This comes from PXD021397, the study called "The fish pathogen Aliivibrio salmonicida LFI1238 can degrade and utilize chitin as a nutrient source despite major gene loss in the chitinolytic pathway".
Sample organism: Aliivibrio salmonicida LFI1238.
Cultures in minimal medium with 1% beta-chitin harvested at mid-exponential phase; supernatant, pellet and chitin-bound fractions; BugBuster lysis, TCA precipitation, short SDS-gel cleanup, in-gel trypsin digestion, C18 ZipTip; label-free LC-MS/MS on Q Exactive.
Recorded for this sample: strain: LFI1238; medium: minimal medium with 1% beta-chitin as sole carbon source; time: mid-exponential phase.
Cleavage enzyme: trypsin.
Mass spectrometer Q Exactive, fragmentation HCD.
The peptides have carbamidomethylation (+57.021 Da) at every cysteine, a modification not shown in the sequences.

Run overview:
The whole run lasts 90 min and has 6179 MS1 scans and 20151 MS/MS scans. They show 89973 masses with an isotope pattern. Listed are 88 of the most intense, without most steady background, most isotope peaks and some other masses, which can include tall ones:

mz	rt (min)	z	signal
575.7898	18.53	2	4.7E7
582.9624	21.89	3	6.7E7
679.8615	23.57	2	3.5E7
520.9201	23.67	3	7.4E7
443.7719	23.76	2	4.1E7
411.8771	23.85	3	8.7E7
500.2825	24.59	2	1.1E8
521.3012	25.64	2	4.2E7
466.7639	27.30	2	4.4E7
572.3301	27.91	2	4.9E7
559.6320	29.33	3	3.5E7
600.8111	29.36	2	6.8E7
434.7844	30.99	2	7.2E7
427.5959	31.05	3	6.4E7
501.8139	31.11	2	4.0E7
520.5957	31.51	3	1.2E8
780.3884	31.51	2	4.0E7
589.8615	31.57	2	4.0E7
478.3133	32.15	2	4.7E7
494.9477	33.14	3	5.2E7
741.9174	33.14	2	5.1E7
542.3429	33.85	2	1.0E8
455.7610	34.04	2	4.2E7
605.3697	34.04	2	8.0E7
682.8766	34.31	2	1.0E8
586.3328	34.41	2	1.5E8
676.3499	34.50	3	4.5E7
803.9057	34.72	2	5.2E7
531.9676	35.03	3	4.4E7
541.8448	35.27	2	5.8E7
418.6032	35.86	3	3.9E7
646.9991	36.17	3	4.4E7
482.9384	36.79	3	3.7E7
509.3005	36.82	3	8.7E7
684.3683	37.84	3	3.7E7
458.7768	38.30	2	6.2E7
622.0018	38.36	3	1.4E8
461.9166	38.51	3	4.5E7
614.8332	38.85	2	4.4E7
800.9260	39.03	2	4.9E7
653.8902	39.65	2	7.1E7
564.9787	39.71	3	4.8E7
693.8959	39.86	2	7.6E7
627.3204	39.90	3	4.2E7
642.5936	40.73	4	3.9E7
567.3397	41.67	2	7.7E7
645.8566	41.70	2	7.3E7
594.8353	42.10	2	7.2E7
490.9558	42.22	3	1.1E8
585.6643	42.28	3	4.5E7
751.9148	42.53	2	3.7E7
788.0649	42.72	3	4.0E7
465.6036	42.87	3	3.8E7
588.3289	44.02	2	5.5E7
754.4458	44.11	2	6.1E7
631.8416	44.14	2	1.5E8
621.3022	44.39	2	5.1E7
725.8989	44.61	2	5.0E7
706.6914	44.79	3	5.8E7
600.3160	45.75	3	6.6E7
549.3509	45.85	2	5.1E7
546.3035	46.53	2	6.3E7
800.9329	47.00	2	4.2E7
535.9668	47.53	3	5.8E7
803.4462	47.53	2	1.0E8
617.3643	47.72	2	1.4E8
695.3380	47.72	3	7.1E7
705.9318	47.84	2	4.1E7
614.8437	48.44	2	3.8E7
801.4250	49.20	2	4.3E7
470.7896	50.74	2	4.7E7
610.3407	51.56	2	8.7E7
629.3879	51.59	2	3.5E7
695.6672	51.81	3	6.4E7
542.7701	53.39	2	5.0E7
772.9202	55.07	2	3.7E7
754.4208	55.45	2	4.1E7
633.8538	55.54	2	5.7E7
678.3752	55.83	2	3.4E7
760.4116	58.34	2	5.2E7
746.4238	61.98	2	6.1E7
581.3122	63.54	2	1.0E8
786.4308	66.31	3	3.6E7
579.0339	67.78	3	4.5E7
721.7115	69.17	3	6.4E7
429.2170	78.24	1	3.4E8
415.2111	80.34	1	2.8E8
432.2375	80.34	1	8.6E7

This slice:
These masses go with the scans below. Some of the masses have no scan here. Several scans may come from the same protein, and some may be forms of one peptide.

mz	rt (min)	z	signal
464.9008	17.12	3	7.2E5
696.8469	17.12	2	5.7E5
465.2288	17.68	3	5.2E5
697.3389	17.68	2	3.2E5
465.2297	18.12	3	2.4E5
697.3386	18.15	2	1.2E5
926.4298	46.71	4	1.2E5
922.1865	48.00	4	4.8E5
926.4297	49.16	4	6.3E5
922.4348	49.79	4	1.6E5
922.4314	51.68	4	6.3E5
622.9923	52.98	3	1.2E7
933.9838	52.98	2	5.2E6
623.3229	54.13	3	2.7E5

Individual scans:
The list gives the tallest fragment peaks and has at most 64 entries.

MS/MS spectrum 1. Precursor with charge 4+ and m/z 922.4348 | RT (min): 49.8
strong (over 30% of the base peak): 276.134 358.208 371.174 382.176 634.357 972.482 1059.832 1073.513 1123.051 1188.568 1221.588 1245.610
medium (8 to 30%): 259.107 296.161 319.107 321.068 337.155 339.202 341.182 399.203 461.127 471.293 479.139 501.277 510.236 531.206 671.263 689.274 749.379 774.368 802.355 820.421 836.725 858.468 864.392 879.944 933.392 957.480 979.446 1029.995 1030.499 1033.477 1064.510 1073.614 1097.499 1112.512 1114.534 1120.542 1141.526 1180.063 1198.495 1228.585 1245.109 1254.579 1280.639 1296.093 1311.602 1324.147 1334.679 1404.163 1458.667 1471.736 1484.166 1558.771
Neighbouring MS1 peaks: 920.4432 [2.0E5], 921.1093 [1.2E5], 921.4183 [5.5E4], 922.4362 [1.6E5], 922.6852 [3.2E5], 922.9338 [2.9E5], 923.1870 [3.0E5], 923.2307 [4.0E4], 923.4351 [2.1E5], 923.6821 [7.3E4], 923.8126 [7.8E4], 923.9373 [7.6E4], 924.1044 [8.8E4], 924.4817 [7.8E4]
Peptide call: SFFQPLCCSALMVSN(+0.98)GQSLSHLTYHADYLNPK - 98%
Protein: L-2,4-diaminobutyrate decarboxylase (VSAL_I0134, B6EP92)
Ions assigned: 276.134 = internal FQ; 319.107 = internal CSA; 321.068 = internal CC; 339.202 = internal QPL; 341.182 = y3-NH3; 358.208 = y3; 371.174 = internal PLC; 382.176 = b3; 471.293 = y4; 479.139 = internal CCSA; 510.236 = b4; 531.206 = internal PLCC; 634.357 = y5; 689.274 = internal PLCCSA; 749.379 = y6; 820.421 = y7; 879.944 = y15++; 957.480 = y8; 972.482 = y17++; 1029.995 = y18++; 1030.499 = y18++ isotope; 1059.832 = y28+++; 1064.510 = y19-H2O++; 1073.513 = y19++; 1114.534 = y20-NH3++; 1120.542 = y9; 1123.051 = y20++; 1180.063 = y21-NH3++; 1188.568 = y21++; 1198.495 = b10; 1221.588 = y10; 1245.109 = y22++; 1245.610 = y22++ isotope; 1280.639 = y23++; 1324.147 = y24++; 1334.679 = y11; 1404.163 = y25++; 1471.736 = y12; 1484.166 = y26++; 1558.771 = y13

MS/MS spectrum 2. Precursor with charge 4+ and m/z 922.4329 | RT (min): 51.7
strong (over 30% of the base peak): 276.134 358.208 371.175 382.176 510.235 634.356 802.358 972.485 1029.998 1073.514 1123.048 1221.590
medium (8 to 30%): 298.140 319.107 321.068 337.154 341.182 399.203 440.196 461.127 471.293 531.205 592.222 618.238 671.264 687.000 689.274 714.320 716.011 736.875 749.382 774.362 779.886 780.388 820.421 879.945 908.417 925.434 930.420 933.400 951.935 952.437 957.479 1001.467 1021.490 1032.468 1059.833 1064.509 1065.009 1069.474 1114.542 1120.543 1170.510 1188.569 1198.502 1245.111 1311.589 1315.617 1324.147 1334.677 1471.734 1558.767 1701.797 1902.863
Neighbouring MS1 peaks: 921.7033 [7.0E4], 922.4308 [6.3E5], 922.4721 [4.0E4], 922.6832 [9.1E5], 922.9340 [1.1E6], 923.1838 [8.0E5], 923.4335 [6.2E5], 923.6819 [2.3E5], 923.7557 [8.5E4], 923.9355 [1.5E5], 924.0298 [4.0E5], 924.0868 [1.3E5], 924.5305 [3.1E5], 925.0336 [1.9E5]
Same precursor as scan 1, but 2 min later. Recurring here: that scan's y17++, y18++, y19++, y20++, y21++, y22++, y24++ and y28+++.
Peptide call: SFFQPLCCSALMVSN(+0.98)GQSLSHLTYHADYLNPK - 98%
Protein: L-2,4-diaminobutyrate decarboxylase (VSAL_I0134, B6EP92)
Ions assigned: 276.134 = internal FQ; 319.107 = internal CSA; 321.068 = internal CC; 341.182 = y3-NH3; 358.208 = y3; 371.175 = internal PLC; 382.176 = b3; 471.293 = y4; 510.235 = b4; 531.205 = internal PLCC; 618.238 = internal PLCCS; 634.356 = y5; 687.000 = y18+++; 689.274 = internal PLCCSA; 716.011 = y19+++; 749.382 = y6; 779.886 = y13++; 780.388 = y13++ isotope; 820.421 = y7; 879.945 = y15++; 957.479 = y8; 972.485 = y17++; 1021.490 = y18-NH3++; 1029.998 = y18++; 1059.833 = y28+++; 1064.509 = y19-H2O++; 1065.009 = y19-NH3++; 1073.514 = y19++; 1114.542 = y20-NH3++; 1120.543 = y9; 1123.048 = y20++; 1170.510 = a10; 1188.569 = y21++; 1198.502 = b10; 1221.590 = y10; 1245.111 = y22++; 1311.589 = b11; 1324.147 = y24++; 1334.677 = y11; 1471.734 = y12; 1558.767 = y13

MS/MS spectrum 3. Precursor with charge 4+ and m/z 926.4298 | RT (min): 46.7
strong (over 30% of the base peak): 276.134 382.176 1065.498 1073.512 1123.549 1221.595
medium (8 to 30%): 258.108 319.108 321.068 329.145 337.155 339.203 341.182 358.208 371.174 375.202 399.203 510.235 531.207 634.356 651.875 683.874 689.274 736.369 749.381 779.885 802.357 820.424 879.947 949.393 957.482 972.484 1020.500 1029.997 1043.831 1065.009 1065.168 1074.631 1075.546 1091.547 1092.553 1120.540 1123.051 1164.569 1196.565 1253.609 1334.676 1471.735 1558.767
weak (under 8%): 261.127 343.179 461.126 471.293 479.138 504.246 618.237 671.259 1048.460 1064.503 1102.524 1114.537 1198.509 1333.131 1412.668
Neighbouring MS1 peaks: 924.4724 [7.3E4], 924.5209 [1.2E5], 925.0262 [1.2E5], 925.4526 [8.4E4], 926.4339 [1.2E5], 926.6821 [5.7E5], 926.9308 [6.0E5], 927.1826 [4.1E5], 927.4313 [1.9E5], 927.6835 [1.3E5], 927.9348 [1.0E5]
Compared with scan 1, this peptide measures about 15.98 Da heavier. The peaks in common include scan 1's y11, y12, y13, y15++, y17++, y18++, y19++ and y20++. Moved by the same mass, divided by the ion's charge: that scan's y21++ to 1196.565, y28+++ to 1065.168.
Peptide call: SFFQPLCCSALM(+15.99)VSN(+0.98)GQSLSHLTYHADYLNPK - 98%
Protein: L-2,4-diaminobutyrate decarboxylase (VSAL_I0134, B6EP92)
Ions assigned: 261.127 = internal LM(+15.99); 276.134 = internal FQ; 319.108 = internal CSA; 321.068 = internal CC; 339.203 = internal QPL; 341.182 = y3-NH3; 358.208 = y3; 371.174 = internal PLC; 382.176 = b3; 471.293 = y4; 479.138 = internal CCSA; 510.235 = b4; 531.207 = internal PLCC; 618.237 = internal PLCCS; 634.356 = y5; 689.274 = internal PLCCSA; 736.369 = y12++; 749.381 = y6; 779.885 = y13++; 820.424 = y7; 879.947 = y15++; 957.482 = y8; 972.484 = y17++; 1029.997 = y18++; 1064.503 = y19-H2O++; 1065.009 = y19-NH3++; 1065.168 = y28+++; 1065.498 = y28+++ isotope; 1073.512 = y19++; 1102.524 = y9-H2O; 1114.537 = y20-NH3++; 1120.540 = y9; 1123.051 = y20++; 1123.549 = y20++ isotope; 1164.569 = y21-CH4SO++; 1196.565 = y21++; 1198.509 = b10; 1221.595 = y10; 1334.676 = y11; 1471.735 = y12; 1558.767 = y13

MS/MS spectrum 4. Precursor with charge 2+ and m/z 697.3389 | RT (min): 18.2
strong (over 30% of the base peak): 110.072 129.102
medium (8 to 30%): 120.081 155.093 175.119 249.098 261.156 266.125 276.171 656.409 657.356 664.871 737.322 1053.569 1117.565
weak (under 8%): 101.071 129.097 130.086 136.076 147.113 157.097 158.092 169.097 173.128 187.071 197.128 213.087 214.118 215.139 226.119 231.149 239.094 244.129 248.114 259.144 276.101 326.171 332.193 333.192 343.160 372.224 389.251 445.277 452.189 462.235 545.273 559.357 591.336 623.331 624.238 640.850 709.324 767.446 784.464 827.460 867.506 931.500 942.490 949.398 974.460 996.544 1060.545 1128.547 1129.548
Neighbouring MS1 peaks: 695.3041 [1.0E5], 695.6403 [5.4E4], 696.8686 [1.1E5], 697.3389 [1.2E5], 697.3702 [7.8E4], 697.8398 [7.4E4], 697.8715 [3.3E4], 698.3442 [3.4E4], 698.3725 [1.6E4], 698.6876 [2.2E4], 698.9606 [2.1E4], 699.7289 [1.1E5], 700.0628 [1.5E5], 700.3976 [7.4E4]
Peptide call: HQADN(+0.98)GIPDLANK - 99%
Protein: L-2,4-diaminobutyrate decarboxylase (VSAL_I0134, B6EP92)
Ions assigned: 101.071 = imm. Q; 110.072 = imm. H; 129.102 = y1-H2O; 130.086 = y1-NH3; 147.113 = y1; 244.129 = y2-NH3; 248.114 = b2-H2O; 249.098 = b2-NH3; 261.156 = y2; 266.125 = b2; 326.171 = internal IPD; 332.193 = y3; 445.277 = y4; 452.189 = b4; 624.238 = b6; 657.356 = y6; 709.324 = a7; 737.322 = b7; 827.460 = y8; 942.490 = y9; 949.398 = b9; 1128.547 = y11; 1129.548 = y11 isotope

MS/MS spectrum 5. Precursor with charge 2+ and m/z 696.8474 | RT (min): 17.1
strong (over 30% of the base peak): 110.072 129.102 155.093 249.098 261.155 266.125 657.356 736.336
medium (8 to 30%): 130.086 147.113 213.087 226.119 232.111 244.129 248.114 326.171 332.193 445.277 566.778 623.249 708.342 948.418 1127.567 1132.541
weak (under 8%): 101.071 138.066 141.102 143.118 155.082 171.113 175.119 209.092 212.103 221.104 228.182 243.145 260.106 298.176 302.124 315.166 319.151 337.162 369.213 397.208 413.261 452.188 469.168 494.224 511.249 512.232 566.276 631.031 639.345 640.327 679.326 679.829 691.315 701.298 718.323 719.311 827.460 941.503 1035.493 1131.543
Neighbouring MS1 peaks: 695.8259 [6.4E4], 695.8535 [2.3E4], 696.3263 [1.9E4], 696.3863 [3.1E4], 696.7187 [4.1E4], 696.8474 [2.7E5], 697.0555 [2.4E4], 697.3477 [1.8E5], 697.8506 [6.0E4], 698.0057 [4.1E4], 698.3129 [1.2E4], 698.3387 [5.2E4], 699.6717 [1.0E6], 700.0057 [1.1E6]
Compared with scan 4, this peptide measures about 0.98 Da lighter. Shared peaks include that scan's b2, b4, y1, y2, y3, y4, y6 and y8. Moved by the same mass: scan 4's b6 to 623.249, b7 to 736.336, b9 to 948.418, y9 to 941.503, y11 to 1127.567.
Peptide call: HQADNGIPDLANK - 99%
Protein: L-2,4-diaminobutyrate decarboxylase (VSAL_I0134, B6EP92)
Ions assigned: 101.071 = imm. Q; 110.072 = imm. H; 129.102 = y1-H2O; 130.086 = y1-NH3; 143.118 = internal GI-CO; 147.113 = y1; 171.113 = internal GI; 213.087 = internal PD; 243.145 = y2-H2O; 244.129 = y2-NH3; 248.114 = b2-H2O; 249.098 = b2-NH3; 261.155 = y2; 266.125 = b2; 315.166 = y3-NH3; 319.151 = b3-H2O; 326.171 = internal IPD; 332.193 = y3; 337.162 = b3; 397.208 = internal PDLA; 445.277 = y4; 452.188 = b4; 511.249 = internal PDLAN; 623.249 = b6; 639.345 = y6-H2O; 640.327 = y6-NH3; 657.356 = y6; 708.342 = a7; 718.323 = b7-H2O; 719.311 = b7-NH3; 736.336 = b7; 827.460 = y8; 941.503 = y9; 948.418 = b9; 1127.567 = y11; 1132.541 = b11

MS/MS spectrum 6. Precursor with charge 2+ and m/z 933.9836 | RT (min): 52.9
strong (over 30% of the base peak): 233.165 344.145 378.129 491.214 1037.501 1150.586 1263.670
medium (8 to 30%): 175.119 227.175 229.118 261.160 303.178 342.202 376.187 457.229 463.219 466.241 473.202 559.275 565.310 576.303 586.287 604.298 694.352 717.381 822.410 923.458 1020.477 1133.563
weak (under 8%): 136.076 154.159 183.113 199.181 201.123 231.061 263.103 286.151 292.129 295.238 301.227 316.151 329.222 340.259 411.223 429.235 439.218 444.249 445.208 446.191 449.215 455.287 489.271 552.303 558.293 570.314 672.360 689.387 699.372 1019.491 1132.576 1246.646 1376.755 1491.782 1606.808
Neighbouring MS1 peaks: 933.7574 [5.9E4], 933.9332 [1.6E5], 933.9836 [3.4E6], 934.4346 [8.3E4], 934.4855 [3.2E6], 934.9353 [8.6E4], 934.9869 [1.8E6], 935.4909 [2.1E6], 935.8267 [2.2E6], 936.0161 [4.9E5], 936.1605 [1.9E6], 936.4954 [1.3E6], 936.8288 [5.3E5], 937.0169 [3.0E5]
Peptide call: LFDDLILNTQEVYQR - 99%
Protein: L-2,4-diaminobutyrate decarboxylase (VSAL_I0134, B6EP92)
Ions assigned: 136.076 = imm. Y; 175.119 = y1; 199.181 = internal LI-CO; 201.123 = internal DL-CO; 227.175 = internal LI; 229.118 = internal DL; 231.061 = internal DD; 233.165 = a2; 261.160 = b2; 263.103 = internal FD; 286.151 = y2-NH3; 292.129 = internal YQ; 303.178 = y2; 340.259 = internal LIL; 342.202 = internal DLI; 344.145 = internal DDL; 376.187 = b3; 378.129 = internal FDD; 449.215 = y3-NH3; 455.287 = internal DLIL; 457.229 = internal DDLI; 463.219 = a4; 466.241 = y3; 473.202 = b4-H2O; 491.214 = b4; 565.310 = y4; 576.303 = a5; 586.287 = b5-H2O; 604.298 = b5; 689.387 = a6; 694.352 = y5; 699.372 = b6-H2O; 717.381 = b6; 822.410 = y6; 923.458 = y7; 1019.491 = y8-H2O; 1020.477 = y8-NH3; 1037.501 = y8; 1132.576 = y9-H2O; 1133.563 = y9-NH3; 1150.586 = y9; 1246.646 = y10-NH3; 1263.670 = y10; 1376.755 = y11; 1491.782 = y12; 1606.808 = y13

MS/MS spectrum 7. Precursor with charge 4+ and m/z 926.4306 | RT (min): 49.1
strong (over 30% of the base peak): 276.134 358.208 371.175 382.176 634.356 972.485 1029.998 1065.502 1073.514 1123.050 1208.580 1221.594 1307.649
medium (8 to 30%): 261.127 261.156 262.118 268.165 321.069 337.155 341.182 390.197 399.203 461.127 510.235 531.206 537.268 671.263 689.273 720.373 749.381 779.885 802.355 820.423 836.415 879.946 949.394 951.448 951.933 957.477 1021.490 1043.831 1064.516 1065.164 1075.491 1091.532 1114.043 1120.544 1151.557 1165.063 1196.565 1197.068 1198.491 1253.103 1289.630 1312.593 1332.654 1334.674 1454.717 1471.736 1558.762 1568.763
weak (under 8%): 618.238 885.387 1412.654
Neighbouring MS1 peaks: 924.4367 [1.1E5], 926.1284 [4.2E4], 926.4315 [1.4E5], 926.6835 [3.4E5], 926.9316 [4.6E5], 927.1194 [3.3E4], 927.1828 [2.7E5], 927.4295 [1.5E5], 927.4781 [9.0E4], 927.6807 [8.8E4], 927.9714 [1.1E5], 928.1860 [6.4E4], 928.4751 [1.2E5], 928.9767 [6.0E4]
The same precursor as scan 3, but 2 min later. Recurring here: that scan's y13++, y15++, y17++, y18++, y19++, y20++, y21++ and y28+++.
Peptide call: SFFQPLCCSALM(+15.99)VSN(+0.98)GQSLSHLTYHADYLNPK - 98%
Protein: L-2,4-diaminobutyrate decarboxylase (VSAL_I0134, B6EP92)
Ions assigned: 261.127 = internal LM(+15.99); 276.134 = internal FQ; 321.069 = internal CC; 341.182 = y3-NH3; 358.208 = y3; 371.175 = internal PLC; 382.176 = b3; 510.235 = b4; 531.206 = internal PLCC; 618.238 = internal PLCCS; 634.356 = y5; 689.273 = internal PLCCSA; 720.373 = b6; 749.381 = y6; 779.885 = y13++; 820.423 = y7; 879.946 = y15++; 957.477 = y8; 972.485 = y17++; 1021.490 = y18-NH3++; 1029.998 = y18++; 1064.516 = y19-H2O++; 1065.164 = y28+++; 1065.502 = y28+++ isotope; 1073.514 = y19++; 1114.043 = y20-H2O++; 1120.544 = y9; 1123.050 = y20++; 1196.565 = y21++; 1197.068 = y21++ isotope; 1198.491 = b10; 1221.594 = y10; 1253.103 = y22++; 1334.674 = y11; 1454.717 = y12-NH3; 1471.736 = y12; 1558.762 = y13

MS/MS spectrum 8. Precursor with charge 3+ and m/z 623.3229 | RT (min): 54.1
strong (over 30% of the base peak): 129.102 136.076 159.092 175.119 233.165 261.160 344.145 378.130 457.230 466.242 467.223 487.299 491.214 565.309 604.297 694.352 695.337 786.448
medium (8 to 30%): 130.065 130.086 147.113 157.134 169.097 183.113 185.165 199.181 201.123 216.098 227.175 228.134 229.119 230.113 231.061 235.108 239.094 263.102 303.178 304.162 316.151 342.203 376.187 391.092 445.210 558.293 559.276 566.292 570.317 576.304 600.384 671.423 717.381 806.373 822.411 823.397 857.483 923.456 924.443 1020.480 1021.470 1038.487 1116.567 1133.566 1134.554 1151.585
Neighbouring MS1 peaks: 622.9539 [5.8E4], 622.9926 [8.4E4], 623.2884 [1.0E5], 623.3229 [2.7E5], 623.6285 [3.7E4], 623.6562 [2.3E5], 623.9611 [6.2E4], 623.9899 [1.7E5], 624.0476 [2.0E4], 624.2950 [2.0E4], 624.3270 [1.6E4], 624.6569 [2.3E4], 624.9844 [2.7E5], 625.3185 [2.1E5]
Relative to scan 6, the neutral mass is about 0.99 Da heavier. Shared peaks include scan 6's b2, b3, b4, b5, b6 and y1. Moved by the same mass: scan 6's y3 to 467.223, y4 to 566.292, y5 to 695.337, y6 to 823.397, y7 to 924.443.
Peptide call: LFDDLILNTQEVYQ(+0.98)R - 70% or LFDDLILNTQ(+0.98)EVYQR - 15% or LFDDLILN(+0.98)TQEVYQR - 10%
These differ only in where the modification sits.
Protein: L-2,4-diaminobutyrate decarboxylase (VSAL_I0134, B6EP92)
Ions assigned for the first candidate: 136.076 = imm. Y; 175.119 = y1; 199.181 = internal LI-CO; 201.123 = internal DL-CO; 216.098 = internal NT; 227.175 = internal LI; 228.134 = internal LN; 229.119 = internal DL; 230.113 = internal TQ; 231.061 = internal DD; 233.165 = a2; 235.108 = internal FD-CO; 261.160 = b2; 263.102 = internal FD; 304.162 = y2; 342.203 = internal DLI; 344.145 = internal DDL; 376.187 = b3; 378.130 = internal FDD; 457.230 = internal DDLI; 467.223 = y3; 491.214 = b4; 566.292 = y4; 576.304 = a5; 604.297 = b5; 695.337 = y5; 717.381 = b6; 806.373 = y6-NH3; 823.397 = y6; 924.443 = y7; 1020.480 = y8-H2O; 1038.487 = y8; 1133.566 = y9-H2O

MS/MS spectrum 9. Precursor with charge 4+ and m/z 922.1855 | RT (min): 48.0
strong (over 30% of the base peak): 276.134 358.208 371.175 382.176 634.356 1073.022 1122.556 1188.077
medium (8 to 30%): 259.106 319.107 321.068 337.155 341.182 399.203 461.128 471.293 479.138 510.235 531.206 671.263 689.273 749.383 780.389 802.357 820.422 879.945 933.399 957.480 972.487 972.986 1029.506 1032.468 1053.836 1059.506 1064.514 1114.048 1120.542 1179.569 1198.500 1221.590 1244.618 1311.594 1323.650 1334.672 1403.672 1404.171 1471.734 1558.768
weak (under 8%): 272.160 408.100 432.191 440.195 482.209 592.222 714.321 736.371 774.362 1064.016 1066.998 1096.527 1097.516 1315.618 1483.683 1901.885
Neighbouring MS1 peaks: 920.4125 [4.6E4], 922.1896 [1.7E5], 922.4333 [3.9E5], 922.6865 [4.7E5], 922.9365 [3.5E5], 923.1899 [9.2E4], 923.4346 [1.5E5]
Relative to scan 2, this peptide measures about 0.99 Da lighter. Shared peaks include scan 2's y8, y9, y10, y11, y12, y13, y15++ and y17++. Moved by the same mass, divided by the ion's charge: scan 2's y18++ to 1029.506, y19++ to 1073.022, y20++ to 1122.556, y21++ to 1188.077, y22++ to 1244.618.
Peptide call: SFFQPLCCSALMVSNGQSLSHLTYHADYLNPK - 99%
Protein: L-2,4-diaminobutyrate decarboxylase (VSAL_I0134, B6EP92)
Ions assigned: 272.160 = internal SAL; 276.134 = internal FQ; 319.107 = internal CSA; 321.068 = internal CC; 341.182 = y3-NH3; 358.208 = y3; 371.175 = internal PLC; 382.176 = b3; 408.100 = internal CCS; 432.191 = internal CSAL; 471.293 = y4; 479.138 = internal CCSA; 510.235 = b4; 531.206 = internal PLCC; 634.356 = y5; 689.273 = internal PLCCSA; 736.371 = y12++; 749.383 = y6; 820.422 = y7; 879.945 = y15++; 957.480 = y8; 972.487 = y17++; 972.986 = y17++ isotope; 1029.506 = y18++; 1059.506 = y28+++; 1064.016 = y19-H2O++; 1064.514 = y19-NH3++; 1073.022 = y19++; 1114.048 = y20-NH3++; 1120.542 = y9; 1122.556 = y20++; 1179.569 = y21-NH3++; 1188.077 = y21++; 1198.500 = b10; 1221.590 = y10; 1244.618 = y22++; 1311.594 = b11; 1323.650 = y24++; 1334.672 = y11; 1403.672 = y25++; 1404.171 = y25++ isotope; 1471.734 = y12; 1483.683 = y26++; 1558.768 = y13

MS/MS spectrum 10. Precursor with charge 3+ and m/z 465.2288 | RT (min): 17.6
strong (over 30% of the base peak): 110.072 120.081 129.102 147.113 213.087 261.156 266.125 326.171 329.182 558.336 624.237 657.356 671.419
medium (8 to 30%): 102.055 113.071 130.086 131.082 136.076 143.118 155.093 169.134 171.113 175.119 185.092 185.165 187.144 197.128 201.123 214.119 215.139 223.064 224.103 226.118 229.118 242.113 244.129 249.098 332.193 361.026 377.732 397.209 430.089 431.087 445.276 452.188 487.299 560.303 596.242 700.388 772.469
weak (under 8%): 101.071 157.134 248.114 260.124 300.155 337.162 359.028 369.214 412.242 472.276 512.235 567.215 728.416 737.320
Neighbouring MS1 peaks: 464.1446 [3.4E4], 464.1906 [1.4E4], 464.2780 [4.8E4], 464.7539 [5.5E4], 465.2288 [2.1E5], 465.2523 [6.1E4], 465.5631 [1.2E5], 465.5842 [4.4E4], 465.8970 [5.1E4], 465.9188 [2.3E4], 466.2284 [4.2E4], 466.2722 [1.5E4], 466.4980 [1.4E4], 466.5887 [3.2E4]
The same neutral mass as scan 4, in a different charge state. Recurring here: scan 4's b4, b6, b7, y1, y2, y3, y4 and y6.
Peptide call: HQADN(+0.98)GIPDLANK - 99%
Protein: L-2,4-diaminobutyrate decarboxylase (VSAL_I0134, B6EP92)
Ions assigned: 101.071 = imm. Q; 110.072 = imm. H; 129.102 = y1-H2O; 130.086 = y1-NH3; 131.082 = y2++; 147.113 = y1; 244.129 = y2-NH3; 248.114 = b2-H2O; 249.098 = b2-NH3; 261.156 = y2; 266.125 = b2; 300.155 = internal DLA; 326.171 = internal IPD; 329.182 = y6++; 332.193 = y3; 337.162 = b3; 397.209 = internal PDLA; 445.276 = y4; 452.188 = b4; 560.303 = y5; 567.215 = b5; 596.242 = a6; 624.237 = b6; 657.356 = y6; 737.320 = b7

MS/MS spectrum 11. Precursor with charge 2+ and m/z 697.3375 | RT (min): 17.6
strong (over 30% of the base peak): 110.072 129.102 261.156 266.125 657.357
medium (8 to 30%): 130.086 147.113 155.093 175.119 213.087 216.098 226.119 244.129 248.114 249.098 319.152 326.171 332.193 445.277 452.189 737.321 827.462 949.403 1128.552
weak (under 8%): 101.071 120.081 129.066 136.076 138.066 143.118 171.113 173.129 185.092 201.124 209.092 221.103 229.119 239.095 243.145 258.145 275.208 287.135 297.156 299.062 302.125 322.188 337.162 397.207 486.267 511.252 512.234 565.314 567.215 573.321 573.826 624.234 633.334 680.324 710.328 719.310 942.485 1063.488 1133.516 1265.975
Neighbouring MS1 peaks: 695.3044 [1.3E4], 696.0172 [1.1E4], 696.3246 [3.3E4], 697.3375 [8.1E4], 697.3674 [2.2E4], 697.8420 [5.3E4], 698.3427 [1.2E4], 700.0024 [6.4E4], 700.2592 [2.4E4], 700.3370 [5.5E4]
Same precursor as scan 4. The peaks in common include that scan's y1, y2, y3, y4, y6, y8, y9 and y11.
Peptide call: HQADN(+0.98)GIPDLANK - 99%
Protein: L-2,4-diaminobutyrate decarboxylase (VSAL_I0134, B6EP92)
Ions assigned: 101.071 = imm. Q; 110.072 = imm. H; 129.102 = y1-H2O; 130.086 = y1-NH3; 143.118 = internal GI-CO; 147.113 = y1; 171.113 = internal GI; 185.092 = internal PD-CO; 201.124 = internal DL-CO; 213.087 = internal PD; 229.119 = internal DL; 243.145 = y2-H2O; 244.129 = y2-NH3; 248.114 = b2-H2O; 249.098 = b2-NH3; 261.156 = y2; 266.125 = b2; 319.152 = b3-H2O; 326.171 = internal IPD; 332.193 = y3; 337.162 = b3; 397.207 = internal PDLA; 445.277 = y4; 452.189 = b4; 511.252 = internal PDLAN; 567.215 = b5; 624.234 = b6; 657.357 = y6; 719.310 = b7-H2O; 737.321 = b7; 827.462 = y8; 942.485 = y9; 949.403 = b9; 1128.552 = y11; 1133.516 = b11

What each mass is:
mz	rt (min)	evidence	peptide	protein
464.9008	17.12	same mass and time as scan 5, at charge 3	HQADNGIPDLANK	L-2,4-diaminobutyrate decarboxylase (B6EP92)
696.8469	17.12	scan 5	HQADNGIPDLANK	L-2,4-diaminobutyrate decarboxylase (B6EP92)
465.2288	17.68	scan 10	HQADN(+0.98)GIPDLANK	L-2,4-diaminobutyrate decarboxylase (B6EP92)
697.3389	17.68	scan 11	HQADN(+0.98)GIPDLANK	L-2,4-diaminobutyrate decarboxylase (B6EP92)
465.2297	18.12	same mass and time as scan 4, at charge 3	HQADN(+0.98)GIPDLANK	L-2,4-diaminobutyrate decarboxylase (B6EP92)
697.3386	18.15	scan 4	HQADN(+0.98)GIPDLANK	L-2,4-diaminobutyrate decarboxylase (B6EP92)
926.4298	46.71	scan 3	SFFQPLCCSALM(+15.99)VSN(+0.98)GQSLSHLTYHADYLNPK	L-2,4-diaminobutyrate decarboxylase (B6EP92)
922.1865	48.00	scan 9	SFFQPLCCSALMVSNGQSLSHLTYHADYLNPK	L-2,4-diaminobutyrate decarboxylase (B6EP92)
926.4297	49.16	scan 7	SFFQPLCCSALM(+15.99)VSN(+0.98)GQSLSHLTYHADYLNPK	L-2,4-diaminobutyrate decarboxylase (B6EP92)
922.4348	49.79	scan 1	SFFQPLCCSALMVSN(+0.98)GQSLSHLTYHADYLNPK	L-2,4-diaminobutyrate decarboxylase (B6EP92)
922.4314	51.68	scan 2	SFFQPLCCSALMVSN(+0.98)GQSLSHLTYHADYLNPK	L-2,4-diaminobutyrate decarboxylase (B6EP92)
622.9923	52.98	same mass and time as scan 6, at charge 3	LFDDLILNTQEVYQR	L-2,4-diaminobutyrate decarboxylase (B6EP92)
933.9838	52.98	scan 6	LFDDLILNTQEVYQR	L-2,4-diaminobutyrate decarboxylase (B6EP92)
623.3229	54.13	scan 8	LFDDLILNTQEVYQ(+0.98)R (site uncertain)	L-2,4-diaminobutyrate decarboxylase (B6EP92)

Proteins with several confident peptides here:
- Scans 1, 2, 3, 4, 5, 6, 7, 8, 9, 10 and 11: 3 peptides of L-2,4-diaminobutyrate decarboxylase (VSAL_I0134, B6EP92). These scans cover residues 327-371 and 399-413 of its 515 residues.